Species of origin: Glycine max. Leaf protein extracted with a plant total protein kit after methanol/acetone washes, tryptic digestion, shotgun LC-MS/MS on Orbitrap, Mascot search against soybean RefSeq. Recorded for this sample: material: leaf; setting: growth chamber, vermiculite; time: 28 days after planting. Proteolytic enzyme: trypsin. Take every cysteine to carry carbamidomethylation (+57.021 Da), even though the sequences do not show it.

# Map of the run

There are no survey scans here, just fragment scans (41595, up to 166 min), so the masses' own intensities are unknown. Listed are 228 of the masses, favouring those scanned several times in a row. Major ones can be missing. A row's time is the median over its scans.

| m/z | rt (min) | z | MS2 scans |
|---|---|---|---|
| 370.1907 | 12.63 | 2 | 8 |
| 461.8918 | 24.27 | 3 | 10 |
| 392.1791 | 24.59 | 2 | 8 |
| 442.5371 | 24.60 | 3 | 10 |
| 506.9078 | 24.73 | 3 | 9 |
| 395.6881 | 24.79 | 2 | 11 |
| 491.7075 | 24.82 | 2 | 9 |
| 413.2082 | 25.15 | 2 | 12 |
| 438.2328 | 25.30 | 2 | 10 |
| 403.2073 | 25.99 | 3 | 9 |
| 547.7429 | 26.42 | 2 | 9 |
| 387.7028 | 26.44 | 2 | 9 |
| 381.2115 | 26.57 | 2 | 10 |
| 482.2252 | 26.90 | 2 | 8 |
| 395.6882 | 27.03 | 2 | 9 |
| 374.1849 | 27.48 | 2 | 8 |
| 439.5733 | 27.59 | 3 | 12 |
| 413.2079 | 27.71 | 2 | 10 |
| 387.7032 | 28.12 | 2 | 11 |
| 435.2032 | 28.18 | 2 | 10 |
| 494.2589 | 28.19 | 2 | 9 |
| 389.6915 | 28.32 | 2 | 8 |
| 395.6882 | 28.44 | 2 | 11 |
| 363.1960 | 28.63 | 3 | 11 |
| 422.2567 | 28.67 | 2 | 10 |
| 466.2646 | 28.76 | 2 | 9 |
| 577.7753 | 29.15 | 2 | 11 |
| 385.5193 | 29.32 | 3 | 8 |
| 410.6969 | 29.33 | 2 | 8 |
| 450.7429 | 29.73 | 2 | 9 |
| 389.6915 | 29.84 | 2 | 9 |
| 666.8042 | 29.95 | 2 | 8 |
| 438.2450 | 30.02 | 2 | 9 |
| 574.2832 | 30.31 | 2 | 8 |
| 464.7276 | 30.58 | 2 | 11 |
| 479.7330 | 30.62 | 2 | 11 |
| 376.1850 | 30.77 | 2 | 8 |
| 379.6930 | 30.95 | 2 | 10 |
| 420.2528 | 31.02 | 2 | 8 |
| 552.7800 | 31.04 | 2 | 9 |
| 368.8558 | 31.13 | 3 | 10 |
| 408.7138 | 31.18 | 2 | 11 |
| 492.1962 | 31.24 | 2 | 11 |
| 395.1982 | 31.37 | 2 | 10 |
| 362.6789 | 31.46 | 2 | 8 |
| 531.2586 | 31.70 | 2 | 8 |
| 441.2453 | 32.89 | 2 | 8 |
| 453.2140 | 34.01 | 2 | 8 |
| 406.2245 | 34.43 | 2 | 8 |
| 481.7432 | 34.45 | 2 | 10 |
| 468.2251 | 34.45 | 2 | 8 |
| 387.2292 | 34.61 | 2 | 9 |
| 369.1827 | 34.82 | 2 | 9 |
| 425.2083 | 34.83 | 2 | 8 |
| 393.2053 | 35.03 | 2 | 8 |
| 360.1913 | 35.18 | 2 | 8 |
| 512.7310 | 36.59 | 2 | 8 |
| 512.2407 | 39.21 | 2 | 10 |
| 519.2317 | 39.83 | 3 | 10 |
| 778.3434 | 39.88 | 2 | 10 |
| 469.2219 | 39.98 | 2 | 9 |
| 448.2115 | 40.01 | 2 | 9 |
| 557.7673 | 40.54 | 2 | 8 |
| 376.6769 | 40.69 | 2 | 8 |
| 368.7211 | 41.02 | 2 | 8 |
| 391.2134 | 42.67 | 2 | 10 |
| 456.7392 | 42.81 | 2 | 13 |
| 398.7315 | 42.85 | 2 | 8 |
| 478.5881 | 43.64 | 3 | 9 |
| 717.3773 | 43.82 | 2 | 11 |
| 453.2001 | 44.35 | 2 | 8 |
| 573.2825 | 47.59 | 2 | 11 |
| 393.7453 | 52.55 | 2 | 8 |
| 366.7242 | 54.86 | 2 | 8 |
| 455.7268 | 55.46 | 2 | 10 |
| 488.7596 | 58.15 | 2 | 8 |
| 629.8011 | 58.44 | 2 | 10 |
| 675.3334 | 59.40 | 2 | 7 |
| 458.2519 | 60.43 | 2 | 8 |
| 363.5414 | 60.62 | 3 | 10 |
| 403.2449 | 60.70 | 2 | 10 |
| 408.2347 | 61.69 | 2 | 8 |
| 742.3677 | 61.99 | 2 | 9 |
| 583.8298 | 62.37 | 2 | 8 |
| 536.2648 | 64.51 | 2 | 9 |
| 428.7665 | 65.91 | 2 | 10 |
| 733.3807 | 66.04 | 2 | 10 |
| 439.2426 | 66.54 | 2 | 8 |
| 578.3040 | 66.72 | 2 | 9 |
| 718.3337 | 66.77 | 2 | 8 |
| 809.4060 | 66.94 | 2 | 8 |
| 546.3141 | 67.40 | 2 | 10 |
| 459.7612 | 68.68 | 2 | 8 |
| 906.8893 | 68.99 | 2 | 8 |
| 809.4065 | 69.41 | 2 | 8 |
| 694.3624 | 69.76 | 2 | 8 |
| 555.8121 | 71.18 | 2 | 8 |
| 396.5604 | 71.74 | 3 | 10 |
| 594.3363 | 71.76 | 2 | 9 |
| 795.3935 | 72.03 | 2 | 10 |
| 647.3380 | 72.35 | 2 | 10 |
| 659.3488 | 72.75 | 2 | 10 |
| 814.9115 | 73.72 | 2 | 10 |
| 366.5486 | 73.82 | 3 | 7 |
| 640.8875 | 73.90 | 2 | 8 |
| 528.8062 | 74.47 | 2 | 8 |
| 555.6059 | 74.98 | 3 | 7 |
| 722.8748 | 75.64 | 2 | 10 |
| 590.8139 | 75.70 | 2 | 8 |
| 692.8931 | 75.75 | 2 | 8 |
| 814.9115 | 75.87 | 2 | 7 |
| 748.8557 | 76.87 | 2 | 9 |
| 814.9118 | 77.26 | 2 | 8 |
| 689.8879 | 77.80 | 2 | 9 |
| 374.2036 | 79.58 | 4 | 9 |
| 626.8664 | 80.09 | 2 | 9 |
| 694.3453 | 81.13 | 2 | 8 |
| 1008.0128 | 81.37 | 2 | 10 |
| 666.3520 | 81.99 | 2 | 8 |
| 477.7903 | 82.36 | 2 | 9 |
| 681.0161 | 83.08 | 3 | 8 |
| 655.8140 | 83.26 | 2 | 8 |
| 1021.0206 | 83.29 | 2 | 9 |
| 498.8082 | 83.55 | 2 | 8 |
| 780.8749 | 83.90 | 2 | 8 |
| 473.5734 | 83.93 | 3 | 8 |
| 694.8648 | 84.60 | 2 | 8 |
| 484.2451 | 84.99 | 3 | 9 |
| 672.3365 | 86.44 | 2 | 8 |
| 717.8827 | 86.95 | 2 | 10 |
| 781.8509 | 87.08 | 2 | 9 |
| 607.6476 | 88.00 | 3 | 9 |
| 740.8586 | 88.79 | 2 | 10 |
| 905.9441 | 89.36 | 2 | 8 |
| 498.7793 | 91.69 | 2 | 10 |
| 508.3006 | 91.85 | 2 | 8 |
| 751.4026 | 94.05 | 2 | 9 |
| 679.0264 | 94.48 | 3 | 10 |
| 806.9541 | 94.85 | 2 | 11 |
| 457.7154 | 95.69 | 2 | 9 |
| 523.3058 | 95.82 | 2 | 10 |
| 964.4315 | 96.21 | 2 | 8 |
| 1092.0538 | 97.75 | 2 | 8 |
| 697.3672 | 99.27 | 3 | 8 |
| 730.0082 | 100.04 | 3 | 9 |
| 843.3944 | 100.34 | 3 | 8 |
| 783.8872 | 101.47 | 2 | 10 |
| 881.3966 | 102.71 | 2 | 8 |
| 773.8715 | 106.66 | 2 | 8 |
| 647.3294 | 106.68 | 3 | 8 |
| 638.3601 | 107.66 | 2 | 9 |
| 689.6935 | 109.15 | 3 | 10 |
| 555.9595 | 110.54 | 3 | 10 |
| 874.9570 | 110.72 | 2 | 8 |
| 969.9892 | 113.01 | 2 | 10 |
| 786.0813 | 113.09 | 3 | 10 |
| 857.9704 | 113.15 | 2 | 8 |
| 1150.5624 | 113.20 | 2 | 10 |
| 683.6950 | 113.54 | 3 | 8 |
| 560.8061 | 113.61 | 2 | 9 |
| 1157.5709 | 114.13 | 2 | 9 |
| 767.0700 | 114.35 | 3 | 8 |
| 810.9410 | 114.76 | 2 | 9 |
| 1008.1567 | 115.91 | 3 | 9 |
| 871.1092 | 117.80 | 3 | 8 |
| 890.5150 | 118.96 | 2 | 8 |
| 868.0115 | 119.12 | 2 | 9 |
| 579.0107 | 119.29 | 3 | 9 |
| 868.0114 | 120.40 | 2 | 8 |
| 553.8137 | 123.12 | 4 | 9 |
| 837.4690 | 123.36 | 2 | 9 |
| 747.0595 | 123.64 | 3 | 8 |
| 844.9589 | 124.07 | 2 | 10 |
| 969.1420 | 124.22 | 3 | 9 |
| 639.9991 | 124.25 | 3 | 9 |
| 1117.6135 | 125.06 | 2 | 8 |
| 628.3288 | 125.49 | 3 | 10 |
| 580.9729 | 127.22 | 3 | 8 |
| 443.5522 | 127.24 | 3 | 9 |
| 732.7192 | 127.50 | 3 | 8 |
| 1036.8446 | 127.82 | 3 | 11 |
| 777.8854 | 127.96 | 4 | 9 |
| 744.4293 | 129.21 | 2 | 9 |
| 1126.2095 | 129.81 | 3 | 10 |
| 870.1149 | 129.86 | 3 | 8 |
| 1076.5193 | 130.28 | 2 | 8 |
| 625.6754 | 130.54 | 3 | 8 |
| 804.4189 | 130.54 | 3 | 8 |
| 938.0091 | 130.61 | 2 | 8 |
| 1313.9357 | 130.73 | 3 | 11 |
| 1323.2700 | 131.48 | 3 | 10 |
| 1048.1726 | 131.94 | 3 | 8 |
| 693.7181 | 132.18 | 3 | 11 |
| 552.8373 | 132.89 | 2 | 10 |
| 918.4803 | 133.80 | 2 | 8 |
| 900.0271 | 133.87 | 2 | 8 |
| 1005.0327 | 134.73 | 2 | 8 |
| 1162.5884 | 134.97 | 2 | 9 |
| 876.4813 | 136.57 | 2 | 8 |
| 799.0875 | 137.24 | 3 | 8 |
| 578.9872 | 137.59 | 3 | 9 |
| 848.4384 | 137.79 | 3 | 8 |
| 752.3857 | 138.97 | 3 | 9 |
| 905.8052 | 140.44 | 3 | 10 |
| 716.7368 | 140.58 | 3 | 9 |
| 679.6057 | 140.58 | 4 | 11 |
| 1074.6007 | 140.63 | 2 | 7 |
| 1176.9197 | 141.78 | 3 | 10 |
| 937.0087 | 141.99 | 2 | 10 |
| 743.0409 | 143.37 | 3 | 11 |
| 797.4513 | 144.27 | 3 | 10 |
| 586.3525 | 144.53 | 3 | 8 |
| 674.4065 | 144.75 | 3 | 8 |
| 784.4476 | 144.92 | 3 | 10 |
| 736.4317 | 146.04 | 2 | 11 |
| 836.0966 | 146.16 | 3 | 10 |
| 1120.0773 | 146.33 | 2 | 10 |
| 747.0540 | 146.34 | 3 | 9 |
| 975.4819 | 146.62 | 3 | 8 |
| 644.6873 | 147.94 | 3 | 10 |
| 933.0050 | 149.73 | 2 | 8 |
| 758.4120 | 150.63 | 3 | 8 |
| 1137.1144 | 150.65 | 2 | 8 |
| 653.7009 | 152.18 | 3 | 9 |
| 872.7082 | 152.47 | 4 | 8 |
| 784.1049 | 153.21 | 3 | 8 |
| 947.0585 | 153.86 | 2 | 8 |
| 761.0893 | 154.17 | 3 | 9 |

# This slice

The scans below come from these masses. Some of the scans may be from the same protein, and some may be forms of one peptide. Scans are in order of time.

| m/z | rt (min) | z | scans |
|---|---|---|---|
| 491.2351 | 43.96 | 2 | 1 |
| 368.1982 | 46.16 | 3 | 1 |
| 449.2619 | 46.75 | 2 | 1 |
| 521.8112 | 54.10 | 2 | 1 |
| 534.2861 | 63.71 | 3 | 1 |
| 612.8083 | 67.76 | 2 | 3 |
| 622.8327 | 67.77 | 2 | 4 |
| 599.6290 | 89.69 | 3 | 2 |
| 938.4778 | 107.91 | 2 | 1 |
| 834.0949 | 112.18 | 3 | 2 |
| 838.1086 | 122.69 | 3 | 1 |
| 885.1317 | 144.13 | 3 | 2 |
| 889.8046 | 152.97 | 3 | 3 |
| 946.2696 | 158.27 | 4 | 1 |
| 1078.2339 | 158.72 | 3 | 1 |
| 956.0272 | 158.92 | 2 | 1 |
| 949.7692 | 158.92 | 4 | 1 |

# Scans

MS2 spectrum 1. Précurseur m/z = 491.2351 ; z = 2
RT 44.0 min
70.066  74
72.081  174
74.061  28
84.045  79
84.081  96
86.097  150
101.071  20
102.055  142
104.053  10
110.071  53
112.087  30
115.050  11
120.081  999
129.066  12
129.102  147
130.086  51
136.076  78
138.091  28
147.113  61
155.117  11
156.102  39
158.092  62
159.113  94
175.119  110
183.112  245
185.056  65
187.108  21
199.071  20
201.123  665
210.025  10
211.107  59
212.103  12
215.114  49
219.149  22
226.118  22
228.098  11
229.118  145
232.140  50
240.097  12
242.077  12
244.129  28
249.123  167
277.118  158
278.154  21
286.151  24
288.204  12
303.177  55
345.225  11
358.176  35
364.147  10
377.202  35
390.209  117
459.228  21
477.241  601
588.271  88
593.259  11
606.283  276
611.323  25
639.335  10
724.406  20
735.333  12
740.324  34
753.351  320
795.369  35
Interpretation: EVFESSAGR
Certainty: confident
Lower-ranked matches: -
From: D-3-phosphoglycerate dehydrogenase (LOC100808771, I1NFX7)
Fragment ions: 72.081 (immonium V), 84.045 (immonium E-H2O), 101.071 (internal AG-CO), 102.055 (a1), 112.087 (immonium R-NH3), 120.081 (immonium F), 129.066 (internal AG), 158.092 (y1-NH3), 175.119 (y1), 201.123 (a2), 211.107 (b2-H2O), 215.114 (y2-NH3), 229.118 (b2), 232.140 (y2), 249.123 (internal FE-CO), 277.118 (internal FE), 286.151 (y3-NH3), 303.177 (y3), 358.176 (b3-H2O), 364.147 (internal FES), 390.209 (y4), 459.228 (y5-H2O), 477.241 (y5), 588.271 (y6-H2O), 606.283 (y6), 753.351 (y7)

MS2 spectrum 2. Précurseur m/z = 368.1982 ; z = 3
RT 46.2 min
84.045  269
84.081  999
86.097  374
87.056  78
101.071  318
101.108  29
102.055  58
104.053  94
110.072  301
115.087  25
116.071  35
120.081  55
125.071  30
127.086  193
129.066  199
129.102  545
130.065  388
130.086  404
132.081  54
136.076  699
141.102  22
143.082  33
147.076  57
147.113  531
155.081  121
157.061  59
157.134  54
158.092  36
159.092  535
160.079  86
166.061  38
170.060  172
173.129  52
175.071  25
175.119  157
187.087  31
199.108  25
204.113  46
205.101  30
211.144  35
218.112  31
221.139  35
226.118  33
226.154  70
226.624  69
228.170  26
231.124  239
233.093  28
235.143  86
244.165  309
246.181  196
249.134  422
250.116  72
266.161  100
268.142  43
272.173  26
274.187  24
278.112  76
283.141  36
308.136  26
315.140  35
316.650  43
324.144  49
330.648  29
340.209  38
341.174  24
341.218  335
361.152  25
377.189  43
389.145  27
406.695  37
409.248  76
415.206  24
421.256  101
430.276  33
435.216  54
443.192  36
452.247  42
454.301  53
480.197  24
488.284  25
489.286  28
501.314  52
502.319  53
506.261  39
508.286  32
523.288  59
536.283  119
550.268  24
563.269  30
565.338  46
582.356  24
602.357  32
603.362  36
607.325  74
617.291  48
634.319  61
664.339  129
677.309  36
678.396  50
Interpretation: KHWQNYVK
Certainty: confident
Lower-ranked matches: -
From: 60S ribosomal protein L13 (LOC100805957, I1JVU2)
Fragment ions: 84.045 (immonium Q-NH3), 84.081 (immonium K-NH3), 87.056 (immonium N), 101.071 (immonium Q), 101.108 (a1), 110.072 (immonium H), 125.071 (b2-NH3 2+), 129.102 (y1-H2O), 130.086 (y1-NH3), 136.076 (immonium Y), 147.113 (y1), 159.092 (immonium W), 218.112 (b3-NH3 2+), 226.624 (b3 2+), 228.170 (y2-H2O), 246.181 (y2), 249.134 (b2-NH3), 266.161 (b2), 409.248 (y3), 435.216 (b3-NH3), 506.261 (y4-NH3), 523.288 (y4), 563.269 (b4-NH3), 634.319 (y5-NH3), 677.309 (b5-NH3)

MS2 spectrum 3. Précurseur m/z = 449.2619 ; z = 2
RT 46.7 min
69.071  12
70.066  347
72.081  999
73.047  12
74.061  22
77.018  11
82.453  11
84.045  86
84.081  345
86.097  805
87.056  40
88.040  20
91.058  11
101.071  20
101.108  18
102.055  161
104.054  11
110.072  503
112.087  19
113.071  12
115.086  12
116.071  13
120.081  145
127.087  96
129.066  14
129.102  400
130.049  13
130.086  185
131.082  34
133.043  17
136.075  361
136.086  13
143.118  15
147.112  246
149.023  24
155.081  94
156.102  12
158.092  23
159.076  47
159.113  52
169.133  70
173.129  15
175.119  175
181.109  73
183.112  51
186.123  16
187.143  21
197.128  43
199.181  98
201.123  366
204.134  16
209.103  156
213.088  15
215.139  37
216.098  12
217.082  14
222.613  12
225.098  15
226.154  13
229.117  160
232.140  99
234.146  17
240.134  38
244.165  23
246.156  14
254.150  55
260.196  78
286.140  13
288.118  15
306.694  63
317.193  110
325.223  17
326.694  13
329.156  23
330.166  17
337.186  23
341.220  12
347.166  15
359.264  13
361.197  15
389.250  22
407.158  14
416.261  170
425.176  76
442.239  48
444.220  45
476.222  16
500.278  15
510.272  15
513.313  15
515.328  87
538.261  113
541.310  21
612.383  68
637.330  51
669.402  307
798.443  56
Interpretation: VEGPVVAAR
Certainty: confident
Lower-ranked matches: -
From: DUF3700 domain-containing protein (LOC100807247, I1KN97)
Fragment ions: 70.066 (immonium P), 72.081 (immonium V), 84.045 (immonium E-H2O), 102.055 (immonium E), 112.087 (immonium R-NH3), 158.092 (y1-NH3), 175.119 (y1), 201.123 (a2), 229.117 (b2), 246.156 (y2), 254.150 (internal GPV), 286.140 (b3), 306.694 (y6 2+), 317.193 (y3), 326.694 (y7-NH3 2+), 341.220 (internal VVAA), 416.261 (y4), 515.328 (y5), 612.383 (y6), 669.402 (y7), 798.443 (y8)

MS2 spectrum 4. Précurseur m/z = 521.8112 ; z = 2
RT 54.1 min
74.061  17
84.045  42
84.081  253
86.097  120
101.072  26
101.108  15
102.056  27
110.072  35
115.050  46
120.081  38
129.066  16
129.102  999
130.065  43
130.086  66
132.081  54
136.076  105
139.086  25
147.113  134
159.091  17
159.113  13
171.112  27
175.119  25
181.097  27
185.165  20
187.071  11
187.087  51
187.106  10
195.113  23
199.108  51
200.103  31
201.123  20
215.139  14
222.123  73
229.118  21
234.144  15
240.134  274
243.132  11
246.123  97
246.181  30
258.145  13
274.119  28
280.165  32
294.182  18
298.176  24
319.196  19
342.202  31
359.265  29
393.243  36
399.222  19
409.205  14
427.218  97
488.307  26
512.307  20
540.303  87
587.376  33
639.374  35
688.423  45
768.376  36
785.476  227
Interpretation: EKPTVELVK
Certainty: confident
Lower-ranked matches: -
From: 60S ribosomal protein L13 (LOC100805957, I1JVU2)
Fragment ions: 74.061 (immonium T), 84.045 (immonium E-H2O), 84.081 (immonium K-NH3), 86.097 (immonium L/I), 101.108 (immonium K), 102.056 (a1), 129.102 (y1-H2O), 130.086 (y1-NH3), 147.113 (y1), 240.134 (b2-H2O), 246.181 (y2), 258.145 (b2), 280.165 (internal PTV-H2O), 298.176 (internal PTV), 342.202 (internal VEL), 359.265 (y3), 393.243 (y7 2+), 399.222 (b7 2+), 427.218 (internal PTVE), 488.307 (y4), 540.303 (internal PTVEL), 587.376 (y5), 639.374 (internal PTVELV), 688.423 (y6), 785.476 (y7)

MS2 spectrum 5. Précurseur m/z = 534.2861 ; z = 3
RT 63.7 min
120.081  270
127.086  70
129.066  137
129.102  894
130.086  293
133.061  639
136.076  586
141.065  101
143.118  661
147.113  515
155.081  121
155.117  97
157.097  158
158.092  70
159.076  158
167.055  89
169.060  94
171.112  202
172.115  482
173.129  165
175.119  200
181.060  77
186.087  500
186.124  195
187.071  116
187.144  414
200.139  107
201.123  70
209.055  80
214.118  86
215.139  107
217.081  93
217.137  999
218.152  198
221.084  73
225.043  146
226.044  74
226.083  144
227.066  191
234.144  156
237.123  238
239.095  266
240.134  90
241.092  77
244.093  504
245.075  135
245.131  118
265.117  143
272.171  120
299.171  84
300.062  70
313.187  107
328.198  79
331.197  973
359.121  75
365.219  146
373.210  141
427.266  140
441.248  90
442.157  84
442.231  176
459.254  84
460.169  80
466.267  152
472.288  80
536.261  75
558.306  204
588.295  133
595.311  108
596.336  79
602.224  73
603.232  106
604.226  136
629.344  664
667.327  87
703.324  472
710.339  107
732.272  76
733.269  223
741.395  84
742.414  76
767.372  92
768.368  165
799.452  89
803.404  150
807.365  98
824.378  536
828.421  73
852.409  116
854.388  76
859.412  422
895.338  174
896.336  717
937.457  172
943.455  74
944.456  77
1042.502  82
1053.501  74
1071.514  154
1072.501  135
Interpretation: KQAVMAIGVDEQPSK
Certainty: confident
Lower-ranked matches: -
From: D-3-phosphoglycerate dehydrogenase (LOC100808771, I1NFX7)
Fragment ions: 120.081 (b2-H2O 2+), 129.102 (y1-H2O), 130.086 (y1-NH3), 147.113 (y1), 157.097 (y3-H2O 2+), 234.144 (y2), 240.134 (b2-NH3), 299.171 (internal QAV), 313.187 (y3-H2O), 328.198 (b3), 331.197 (y3), 427.266 (b4), 441.248 (y4-H2O), 442.231 (y4-NH3), 459.254 (y4), 558.306 (b5), 588.295 (y5), 629.344 (b6), 703.324 (y6), 799.452 (b8), 859.412 (y8)

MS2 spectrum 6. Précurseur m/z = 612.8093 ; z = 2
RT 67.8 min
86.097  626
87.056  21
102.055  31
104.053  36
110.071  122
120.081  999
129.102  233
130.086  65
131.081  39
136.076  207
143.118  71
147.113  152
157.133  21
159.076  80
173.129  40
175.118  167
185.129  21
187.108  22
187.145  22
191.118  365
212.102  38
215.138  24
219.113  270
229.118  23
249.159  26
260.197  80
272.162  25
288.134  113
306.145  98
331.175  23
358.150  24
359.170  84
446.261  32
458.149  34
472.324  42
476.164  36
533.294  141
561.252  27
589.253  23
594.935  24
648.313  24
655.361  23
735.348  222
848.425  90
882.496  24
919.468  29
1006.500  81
Interpretation: FASAISDSGEIK
Certainty: confident
Lower-ranked matches: -
From: D-3-phosphoglycerate dehydrogenase (LOC100808771, I1NFX7)
Fragment ions: 86.097 (immonium L/I), 102.055 (immonium E), 120.081 (immonium F), 129.102 (y1-H2O), 130.086 (y1-NH3), 131.081 (internal AS-CO), 147.113 (y1), 157.133 (internal AI-CO), 159.076 (internal AS), 185.129 (internal AI), 191.118 (a2), 219.113 (b2), 260.197 (y2), 272.162 (internal SAI), 288.134 (b3-H2O), 306.145 (b3), 359.170 (b4-H2O), 446.261 (y4), 533.294 (y5), 648.313 (y6), 735.348 (y7), 848.425 (y8), 919.468 (y9), 1006.500 (y10)

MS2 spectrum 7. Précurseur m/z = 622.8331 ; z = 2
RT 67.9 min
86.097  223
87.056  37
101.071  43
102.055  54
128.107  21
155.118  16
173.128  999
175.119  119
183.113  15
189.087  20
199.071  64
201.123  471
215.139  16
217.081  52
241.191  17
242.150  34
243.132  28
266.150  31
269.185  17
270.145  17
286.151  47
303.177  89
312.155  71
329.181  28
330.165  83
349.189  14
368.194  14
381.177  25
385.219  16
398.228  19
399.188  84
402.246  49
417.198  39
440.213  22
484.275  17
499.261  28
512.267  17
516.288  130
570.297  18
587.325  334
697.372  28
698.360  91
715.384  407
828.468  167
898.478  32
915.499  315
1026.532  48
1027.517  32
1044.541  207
Interpretation: SLESLQANVQR
Certainty: confident
Lower-ranked matches: -
From: 60S ribosomal protein L13 (LOC100805957, I1JVU2)
Fragment ions: 86.097 (immonium L/I), 87.056 (immonium N), 101.071 (immonium Q), 102.055 (immonium E), 173.128 (a2), 175.119 (y1), 183.113 (b2-H2O), 189.087 (internal ES-CO), 199.071 (internal ES-H2O), 201.123 (b2), 215.139 (internal LE-CO), 217.081 (internal ES), 242.150 (internal LQ), 243.132 (internal LE), 286.151 (y2-NH3), 303.177 (y2), 312.155 (b3-H2O), 329.181 (internal SLQ), 330.165 (b3), 385.219 (y3-NH3), 399.188 (b4-H2O), 402.246 (y3), 417.198 (b4), 499.261 (y4-NH3), 512.267 (b5-H2O), 516.288 (y4), 570.297 (y5-NH3), 587.325 (y5), 698.360 (y6-NH3), 715.384 (y6), 828.468 (y7), 898.478 (y8-NH3), 915.499 (y8), 1026.532 (y9-H2O), 1027.517 (y9-NH3), 1044.541 (y9)

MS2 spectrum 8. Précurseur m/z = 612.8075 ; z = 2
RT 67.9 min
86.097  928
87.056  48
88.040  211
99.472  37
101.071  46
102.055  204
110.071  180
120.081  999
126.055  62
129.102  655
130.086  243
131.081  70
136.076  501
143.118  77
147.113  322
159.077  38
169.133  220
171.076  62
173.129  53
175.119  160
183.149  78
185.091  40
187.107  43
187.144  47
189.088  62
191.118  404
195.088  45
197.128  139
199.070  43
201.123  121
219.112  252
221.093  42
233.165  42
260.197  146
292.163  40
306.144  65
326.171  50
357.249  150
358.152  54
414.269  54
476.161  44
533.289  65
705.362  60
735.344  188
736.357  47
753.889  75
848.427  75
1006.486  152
The same precursor as scan 6 and at about the same time. The peaks in common include that scan's b2, b3, y1, y2, y5, y7, y8 and y10.
Interpretation: FASAISDSGEIK
Certainty: confident
Lower-ranked matches: -
From: D-3-phosphoglycerate dehydrogenase (LOC100808771, I1NFX7)
Fragment ions: 86.097 (immonium L/I), 88.040 (immonium D), 102.055 (immonium E), 120.081 (immonium F), 129.102 (y1-H2O), 130.086 (y1-NH3), 131.081 (internal AS-CO), 147.113 (y1), 159.077 (internal AS), 173.129 (internal IS-CO), 191.118 (a2), 201.123 (internal IS), 219.112 (b2), 260.197 (y2), 306.144 (b3), 533.289 (y5), 735.344 (y7), 848.427 (y8), 1006.486 (y10)

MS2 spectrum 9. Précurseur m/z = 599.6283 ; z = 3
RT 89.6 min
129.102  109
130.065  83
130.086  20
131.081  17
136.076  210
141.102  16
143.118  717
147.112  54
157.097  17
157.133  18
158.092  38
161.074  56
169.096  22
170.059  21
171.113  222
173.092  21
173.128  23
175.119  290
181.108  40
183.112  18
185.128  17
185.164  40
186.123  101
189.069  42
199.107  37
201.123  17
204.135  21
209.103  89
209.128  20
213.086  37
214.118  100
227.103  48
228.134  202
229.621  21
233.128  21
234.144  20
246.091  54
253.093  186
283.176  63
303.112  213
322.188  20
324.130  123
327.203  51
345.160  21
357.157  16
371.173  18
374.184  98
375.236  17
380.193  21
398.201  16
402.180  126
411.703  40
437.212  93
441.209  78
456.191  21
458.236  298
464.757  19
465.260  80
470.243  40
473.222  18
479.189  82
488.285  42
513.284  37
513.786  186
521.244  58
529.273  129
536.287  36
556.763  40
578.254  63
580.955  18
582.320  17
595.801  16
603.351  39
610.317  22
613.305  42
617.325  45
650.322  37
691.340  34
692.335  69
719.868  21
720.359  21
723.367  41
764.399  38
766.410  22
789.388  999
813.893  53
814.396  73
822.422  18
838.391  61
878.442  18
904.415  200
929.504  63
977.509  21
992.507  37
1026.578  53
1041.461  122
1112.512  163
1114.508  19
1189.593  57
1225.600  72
Interpretation: GLGMNVIAHDPYAPADR
Certainty: confident
Lower-ranked matches: -
From: a variant or close relative of D-3-phosphoglycerate dehydrogenase (LOC100808771, I1NFX7)
Fragment ions: 136.076 (immonium Y), 141.102 (internal AP-CO), 143.118 (a2), 157.133 (internal IA-CO), 158.092 (y1-NH3), 161.074 (internal GM-CO), 169.096 (internal AP), 171.113 (b2), 175.119 (y1), 181.108 (internal AH-CO), 185.128 (internal IA), 186.123 (internal NV-CO), 189.069 (internal GM), 209.103 (internal AH), 213.086 (internal DP), 214.118 (internal NV), 228.134 (b3), 229.621 (y4 2+), 246.091 (internal MN), 253.093 (internal HD), 303.112 (internal GMN), 322.188 (internal IAH), 324.130 (internal AHD), 327.203 (internal NVI), 345.160 (internal MNV), 402.180 (internal GMNV), 437.212 (internal IAHD), 441.209 (y4-NH3), 456.191 (b5-NH3), 458.236 (y4), 473.222 (b5), 521.244 (y9 2+), 529.273 (y5), 556.763 (y10 2+), 613.305 (y11 2+), 692.335 (y6), 719.868 (y13 2+), 789.388 (y7), 813.893 (y15 2+), 814.396 (y15 2+ M+1), 904.415 (y8), 1041.461 (y9), 1112.512 (y10), 1225.600 (y11)

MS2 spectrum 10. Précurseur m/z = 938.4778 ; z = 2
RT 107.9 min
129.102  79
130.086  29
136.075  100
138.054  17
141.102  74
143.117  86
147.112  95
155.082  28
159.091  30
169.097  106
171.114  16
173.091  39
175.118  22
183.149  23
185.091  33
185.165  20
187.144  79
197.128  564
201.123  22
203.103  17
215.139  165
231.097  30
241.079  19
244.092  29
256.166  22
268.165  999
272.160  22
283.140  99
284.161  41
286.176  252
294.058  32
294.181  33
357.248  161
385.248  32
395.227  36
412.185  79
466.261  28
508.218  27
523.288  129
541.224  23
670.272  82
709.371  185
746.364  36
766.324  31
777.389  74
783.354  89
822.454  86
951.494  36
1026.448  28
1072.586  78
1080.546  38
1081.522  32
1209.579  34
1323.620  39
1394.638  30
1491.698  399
Interpretation: ITAVPANEEEIWGATFK
Certainty: confident
Lower-ranked matches: -
From: DUF3700 domain-containing protein (LOC100807247, I1KN97)
Fragment ions: 129.102 (y1-H2O), 130.086 (y1-NH3), 141.102 (internal PA-CO), 143.117 (internal AV-CO), 147.112 (y1), 155.082 (internal TA-H2O), 159.091 (immonium W), 169.097 (internal PA), 171.114 (internal AV), 173.091 (internal TA), 187.144 (a2), 197.128 (b2-H2O), 215.139 (b2), 244.092 (internal NE), 268.165 (b3-H2O), 272.160 (internal TAV), 283.140 (internal PAN), 286.176 (b3), 294.181 (y2), 357.248 (a4), 385.248 (b4), 395.227 (y3), 412.185 (internal PANE), 466.261 (y4), 523.288 (y5), 541.224 (internal PANEE), 670.272 (internal PANEEE), 709.371 (y6), 746.364 (y13 2+), 822.454 (y7), 951.494 (y8), 1080.546 (y9), 1209.579 (y10), 1323.620 (y11), 1394.638 (y12), 1491.698 (y13)

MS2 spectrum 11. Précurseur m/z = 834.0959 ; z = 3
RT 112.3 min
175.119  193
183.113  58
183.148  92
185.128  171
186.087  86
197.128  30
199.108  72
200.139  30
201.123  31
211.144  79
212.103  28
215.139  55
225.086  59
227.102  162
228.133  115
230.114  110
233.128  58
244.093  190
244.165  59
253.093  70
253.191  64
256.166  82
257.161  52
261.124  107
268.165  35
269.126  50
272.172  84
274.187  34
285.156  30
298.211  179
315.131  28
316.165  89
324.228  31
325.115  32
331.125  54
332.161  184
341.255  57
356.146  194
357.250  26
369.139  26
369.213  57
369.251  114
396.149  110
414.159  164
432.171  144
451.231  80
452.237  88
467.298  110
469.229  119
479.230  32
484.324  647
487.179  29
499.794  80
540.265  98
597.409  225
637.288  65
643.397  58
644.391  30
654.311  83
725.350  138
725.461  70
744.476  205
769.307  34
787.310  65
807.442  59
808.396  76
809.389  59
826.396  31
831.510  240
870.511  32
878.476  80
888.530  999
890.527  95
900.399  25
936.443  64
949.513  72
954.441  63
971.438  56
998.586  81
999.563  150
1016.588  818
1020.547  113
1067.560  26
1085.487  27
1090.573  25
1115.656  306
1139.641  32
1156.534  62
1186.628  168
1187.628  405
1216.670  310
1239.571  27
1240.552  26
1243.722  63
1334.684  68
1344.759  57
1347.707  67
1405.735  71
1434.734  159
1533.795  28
Interpretation: AGDSTPEELANATQVQGSFLPIVR
Certainty: confident
Lower-ranked matches: -
From: 60S ribosomal protein L13 (LOC100805957, I1JVU2)
Fragment ions: 175.119 (y1), 183.148 (internal LP-CO), 185.128 (internal LA), 186.087 (internal AN), 199.108 (internal TP), 200.139 (internal QV-CO), 211.144 (internal LP), 212.103 (internal TQ-H2O), 227.102 (internal PE), 228.133 (internal QV), 230.114 (internal TQ), 244.093 (b3), 257.161 (y2-NH3), 274.187 (y2), 285.156 (internal VQG), 324.228 (internal LPI), 331.125 (b4), 356.146 (internal PEE), 414.159 (b5-H2O), 432.171 (b5), 467.298 (y4-NH3), 469.229 (internal PEEL), 484.324 (y4), 499.794 (y9-H2O 2+), 540.265 (internal PEELA), 597.409 (y5), 654.311 (internal PEELAN), 744.476 (y6), 769.307 (b8-H2O), 787.310 (b8), 831.510 (y7), 888.530 (y8), 900.399 (b9), 971.438 (b10), 998.586 (y9-H2O), 999.563 (y9-NH3), 1016.588 (y9), 1115.656 (y10), 1243.722 (y11), 1344.759 (y12)

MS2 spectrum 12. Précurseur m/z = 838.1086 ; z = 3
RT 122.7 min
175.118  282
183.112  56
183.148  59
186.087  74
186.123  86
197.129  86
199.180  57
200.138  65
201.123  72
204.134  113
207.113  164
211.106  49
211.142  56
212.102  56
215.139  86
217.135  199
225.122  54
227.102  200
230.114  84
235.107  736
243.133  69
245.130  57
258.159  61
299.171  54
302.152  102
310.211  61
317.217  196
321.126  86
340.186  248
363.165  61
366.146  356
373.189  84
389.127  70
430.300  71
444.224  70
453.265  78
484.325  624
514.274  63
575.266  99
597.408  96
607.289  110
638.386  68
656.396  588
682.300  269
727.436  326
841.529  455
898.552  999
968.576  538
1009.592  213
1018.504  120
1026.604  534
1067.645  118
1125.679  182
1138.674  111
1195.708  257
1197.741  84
Interpretation: AGDSSLEELANATQVQGPFLPIVR
Certainty: fairly confident
Lower-ranked matches: -
From: a variant or close relative of 60S ribosomal protein L13 (LOC100805957, I1JVU2)
Fragment ions: 175.118 (y1), 299.171 (internal LAN), 302.152 (internal GPF), 310.211 (internal PIV), 484.325 (y4), 597.408 (y5), 841.529 (y7), 898.552 (y8), 1009.592 (y9-NH3), 1026.604 (y9), 1125.679 (y10)
Probable co-eluting peptide: YAMLGAVGAIAPEILGK, 2+, precursor 837.47. Ions: 204.134 (y2), 235.107 (b2), 317.217 (y3), 366.146 (b3), 430.300 (y4), 607.289 (b6), 656.396 (y6), 727.436 (y7), 968.576 (y10), 1067.645 (y11), 1195.708 (y13)

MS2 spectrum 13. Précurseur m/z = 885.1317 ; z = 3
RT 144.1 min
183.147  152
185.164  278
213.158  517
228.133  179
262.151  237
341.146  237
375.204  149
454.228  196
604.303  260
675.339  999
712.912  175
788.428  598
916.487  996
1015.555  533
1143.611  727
Interpretation: VILDGSPENPLEFVQVQIANVESR
Certainty: fairly confident
Lower-ranked matches: -
From: a variant or close relative of D-3-phosphoglycerate dehydrogenase (LOC100808771, I1NFX7)
Fragment ions: 185.164 (a2), 213.158 (b2), 228.133 (internal VQ), 262.151 (y2), 341.146 (internal PEN), 375.204 (internal FVQ), 454.228 (internal ENPL), 604.303 (y5), 675.339 (y6), 788.428 (y7), 916.487 (y8), 1015.555 (y9), 1143.611 (y10)

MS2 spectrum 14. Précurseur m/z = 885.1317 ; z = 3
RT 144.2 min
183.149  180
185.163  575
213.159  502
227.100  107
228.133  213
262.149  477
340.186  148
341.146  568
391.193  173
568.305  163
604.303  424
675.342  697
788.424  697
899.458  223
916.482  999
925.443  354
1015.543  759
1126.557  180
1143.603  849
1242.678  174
The same precursor as scan 13 and at about the same time. Shared peaks include scan 13's b2, y2, y5, y6, y7, y8, y9 and y10.
Interpretation: VILDGSPENPLEFVQVQIANVESR
Certainty: fairly confident
Lower-ranked matches: -
From: a variant or close relative of D-3-phosphoglycerate dehydrogenase (LOC100808771, I1NFX7)
Fragment ions: 185.163 (a2), 213.159 (b2), 227.100 (internal PE), 228.133 (internal VQ), 262.149 (y2), 340.186 (internal PLE), 341.146 (internal PEN), 391.193 (y3), 604.303 (y5), 675.342 (y6), 788.424 (y7), 899.458 (y8-NH3), 916.482 (y8), 1015.543 (y9), 1143.603 (y10), 1242.678 (y11)

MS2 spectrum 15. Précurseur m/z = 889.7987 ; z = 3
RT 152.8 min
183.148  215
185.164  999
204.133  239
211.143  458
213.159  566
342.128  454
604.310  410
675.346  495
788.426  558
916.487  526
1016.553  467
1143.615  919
Interpretation: VILDGSPENPLEFIQVQIANVESR
Certainty: fairly confident
Lower-ranked matches: -
From: D-3-phosphoglycerate dehydrogenase (LOC100808771, I1NFX7)
Fragment ions: 183.148 (internal PL-CO), 185.164 (a2), 211.143 (internal PL), 213.159 (b2), 604.310 (y5), 675.346 (y6), 788.426 (y7), 916.487 (y8), 1143.615 (y10)

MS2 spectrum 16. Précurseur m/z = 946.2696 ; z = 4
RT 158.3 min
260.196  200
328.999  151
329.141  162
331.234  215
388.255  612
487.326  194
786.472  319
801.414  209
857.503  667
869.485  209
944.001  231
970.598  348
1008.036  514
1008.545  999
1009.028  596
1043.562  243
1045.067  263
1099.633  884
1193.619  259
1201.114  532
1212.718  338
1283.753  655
Interpretation: LILHELVTATPHLGASTMEAQEGVAIEIAEAVVGALK
Certainty: fairly confident
Lower-ranked matches: -
From: a variant or close relative of D-3-phosphoglycerate dehydrogenase (LOC100808771, I1NFX7)
Fragment ions: 260.196 (y2), 331.234 (y3), 388.255 (y4), 487.326 (y5), 786.472 (y8), 857.503 (y9), 970.598 (y10), 1008.036 (b19 2+), 1008.545 (b19 2+ M+1), 1043.562 (b20 2+), 1099.633 (y11), 1212.718 (y12), 1283.753 (y13)

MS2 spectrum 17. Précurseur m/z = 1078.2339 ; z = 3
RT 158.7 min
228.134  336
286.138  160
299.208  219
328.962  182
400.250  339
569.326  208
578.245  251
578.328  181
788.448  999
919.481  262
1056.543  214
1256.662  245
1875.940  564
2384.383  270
Interpretation: AVGVELVTFEEAIATADFISLHMPLTAATSK
Certainty: tentative
Lower-ranked matches: -
From: D-3-phosphoglycerate dehydrogenase (LOC100808771, I1NFX7), if the peptide is right
Fragment ions: 228.134 (b3), 286.138 (internal GVE), 569.326 (b6), 788.448 (y8), 919.481 (y9), 1056.543 (y10), 1256.662 (y12)

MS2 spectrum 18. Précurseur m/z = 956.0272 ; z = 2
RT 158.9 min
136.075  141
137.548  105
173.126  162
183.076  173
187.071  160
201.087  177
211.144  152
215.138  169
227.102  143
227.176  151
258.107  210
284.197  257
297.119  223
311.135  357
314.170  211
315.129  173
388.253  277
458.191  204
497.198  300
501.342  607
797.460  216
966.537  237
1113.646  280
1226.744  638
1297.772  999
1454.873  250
Interpretation: EAQEGVAIEIAEAVLGALK
Certainty: fairly confident
Lower-ranked matches: -
From: D-3-phosphoglycerate dehydrogenase (LOC100808771, I1NFX7)
Fragment ions: 183.076 (b2-H2O), 187.071 (internal EG), 201.087 (b2), 258.107 (internal QE), 284.197 (internal VAI), 297.119 (internal QEG-H2O), 311.135 (b3-H2O), 314.170 (internal AIE), 315.129 (internal QEG), 388.253 (y4), 458.191 (b4), 497.198 (b5-H2O), 501.342 (y5), 1113.646 (y11), 1226.744 (y12), 1297.772 (y13)

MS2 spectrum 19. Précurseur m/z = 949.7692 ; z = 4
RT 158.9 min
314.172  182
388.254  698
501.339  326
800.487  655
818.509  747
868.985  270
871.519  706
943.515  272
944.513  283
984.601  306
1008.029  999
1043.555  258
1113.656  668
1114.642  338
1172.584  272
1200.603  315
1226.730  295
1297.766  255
Against scan 18, this peptide measures about 1885.01 Da heavier. Recurring here: that scan's y4, y5, y11, y12 and y13.
Interpretation: LILHELVTATPHLGASTMEAQEGVAIEIAEAVLGALK
Certainty: fairly confident
Lower-ranked matches: -
From: D-3-phosphoglycerate dehydrogenase (LOC100808771, I1NFX7)
Fragment ions: 314.172 (internal AIE), 388.254 (y4), 501.339 (y5), 800.487 (y8), 818.509 (b7), 868.985 (b17-H2O 2+), 871.519 (y9), 943.515 (b18 2+), 984.601 (y10), 1008.029 (b19 2+), 1043.555 (b20 2+), 1113.656 (y11), 1200.603 (b23 2+), 1226.730 (y12), 1297.766 (y13)

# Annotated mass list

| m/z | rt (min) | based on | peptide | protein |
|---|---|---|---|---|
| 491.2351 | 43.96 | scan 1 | EVFESSAGR | D-3-phosphoglycerate dehydrogenase (I1NFX7) |
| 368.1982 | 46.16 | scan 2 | KHWQNYVK | 60S ribosomal protein L13 (I1JVU2) |
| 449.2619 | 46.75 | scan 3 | VEGPVVAAR | DUF3700 domain-containing protein (I1KN97) |
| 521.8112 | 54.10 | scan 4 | EKPTVELVK | 60S ribosomal protein L13 (I1JVU2) |
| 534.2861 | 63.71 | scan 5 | KQAVMAIGVDEQPSK | D-3-phosphoglycerate dehydrogenase (I1NFX7) |
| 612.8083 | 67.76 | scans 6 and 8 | FASAISDSGEIK | D-3-phosphoglycerate dehydrogenase (I1NFX7) |
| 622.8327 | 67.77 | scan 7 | SLESLQANVQR | 60S ribosomal protein L13 (I1JVU2) |
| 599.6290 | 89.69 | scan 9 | GLGMNVIAHDPYAPADR | a variant or close relative of D-3-phosphoglycerate dehydrogenase (I1NFX7) |
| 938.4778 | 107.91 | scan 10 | ITAVPANEEEIWGATFK | DUF3700 domain-containing protein (I1KN97) |
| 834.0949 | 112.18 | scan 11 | AGDSTPEELANATQVQGSFLPIVR | 60S ribosomal protein L13 (I1JVU2) |
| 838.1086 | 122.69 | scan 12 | AGDSSLEELANATQVQGPFLPIVR | a variant or close relative of 60S ribosomal protein L13 (I1JVU2) |
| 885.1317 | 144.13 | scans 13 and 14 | VILDGSPENPLEFVQVQIANVESR | a variant or close relative of D-3-phosphoglycerate dehydrogenase (I1NFX7) |
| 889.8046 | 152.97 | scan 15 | VILDGSPENPLEFIQVQIANVESR | D-3-phosphoglycerate dehydrogenase (I1NFX7) |
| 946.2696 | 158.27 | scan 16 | LILHELVTATPHLGASTMEAQEGVAIEIAEAVVGALK | a variant or close relative of D-3-phosphoglycerate dehydrogenase (I1NFX7) |
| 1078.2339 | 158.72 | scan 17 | AVGVELVTFEEAIATADFISLHMPLTAATSK (uncertain) | D-3-phosphoglycerate dehydrogenase (I1NFX7), if the peptide is right |
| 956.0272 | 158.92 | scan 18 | EAQEGVAIEIAEAVLGALK | D-3-phosphoglycerate dehydrogenase (I1NFX7) |
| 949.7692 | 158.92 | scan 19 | LILHELVTATPHLGASTMEAQEGVAIEIAEAVLGALK | D-3-phosphoglycerate dehydrogenase (I1NFX7) |

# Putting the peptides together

- Scans 1, 5, 6, 8, 9, 13, 14, 15, 16, 18 and 19: 9 peptides of D-3-phosphoglycerate dehydrogenase (LOC100808771, I1NFX7) or of its close relatives. Scan 17 may belong here too.
- Scans 2, 4, 7, 11 and 12: 5 peptides of 60S ribosomal protein L13 (LOC100805957, I1JVU2) or of its close relatives.
- Scans 3 and 10: 2 peptides of DUF3700 domain-containing protein (LOC100807247, I1KN97). These scans cover residues 209-234 of its 235 residues.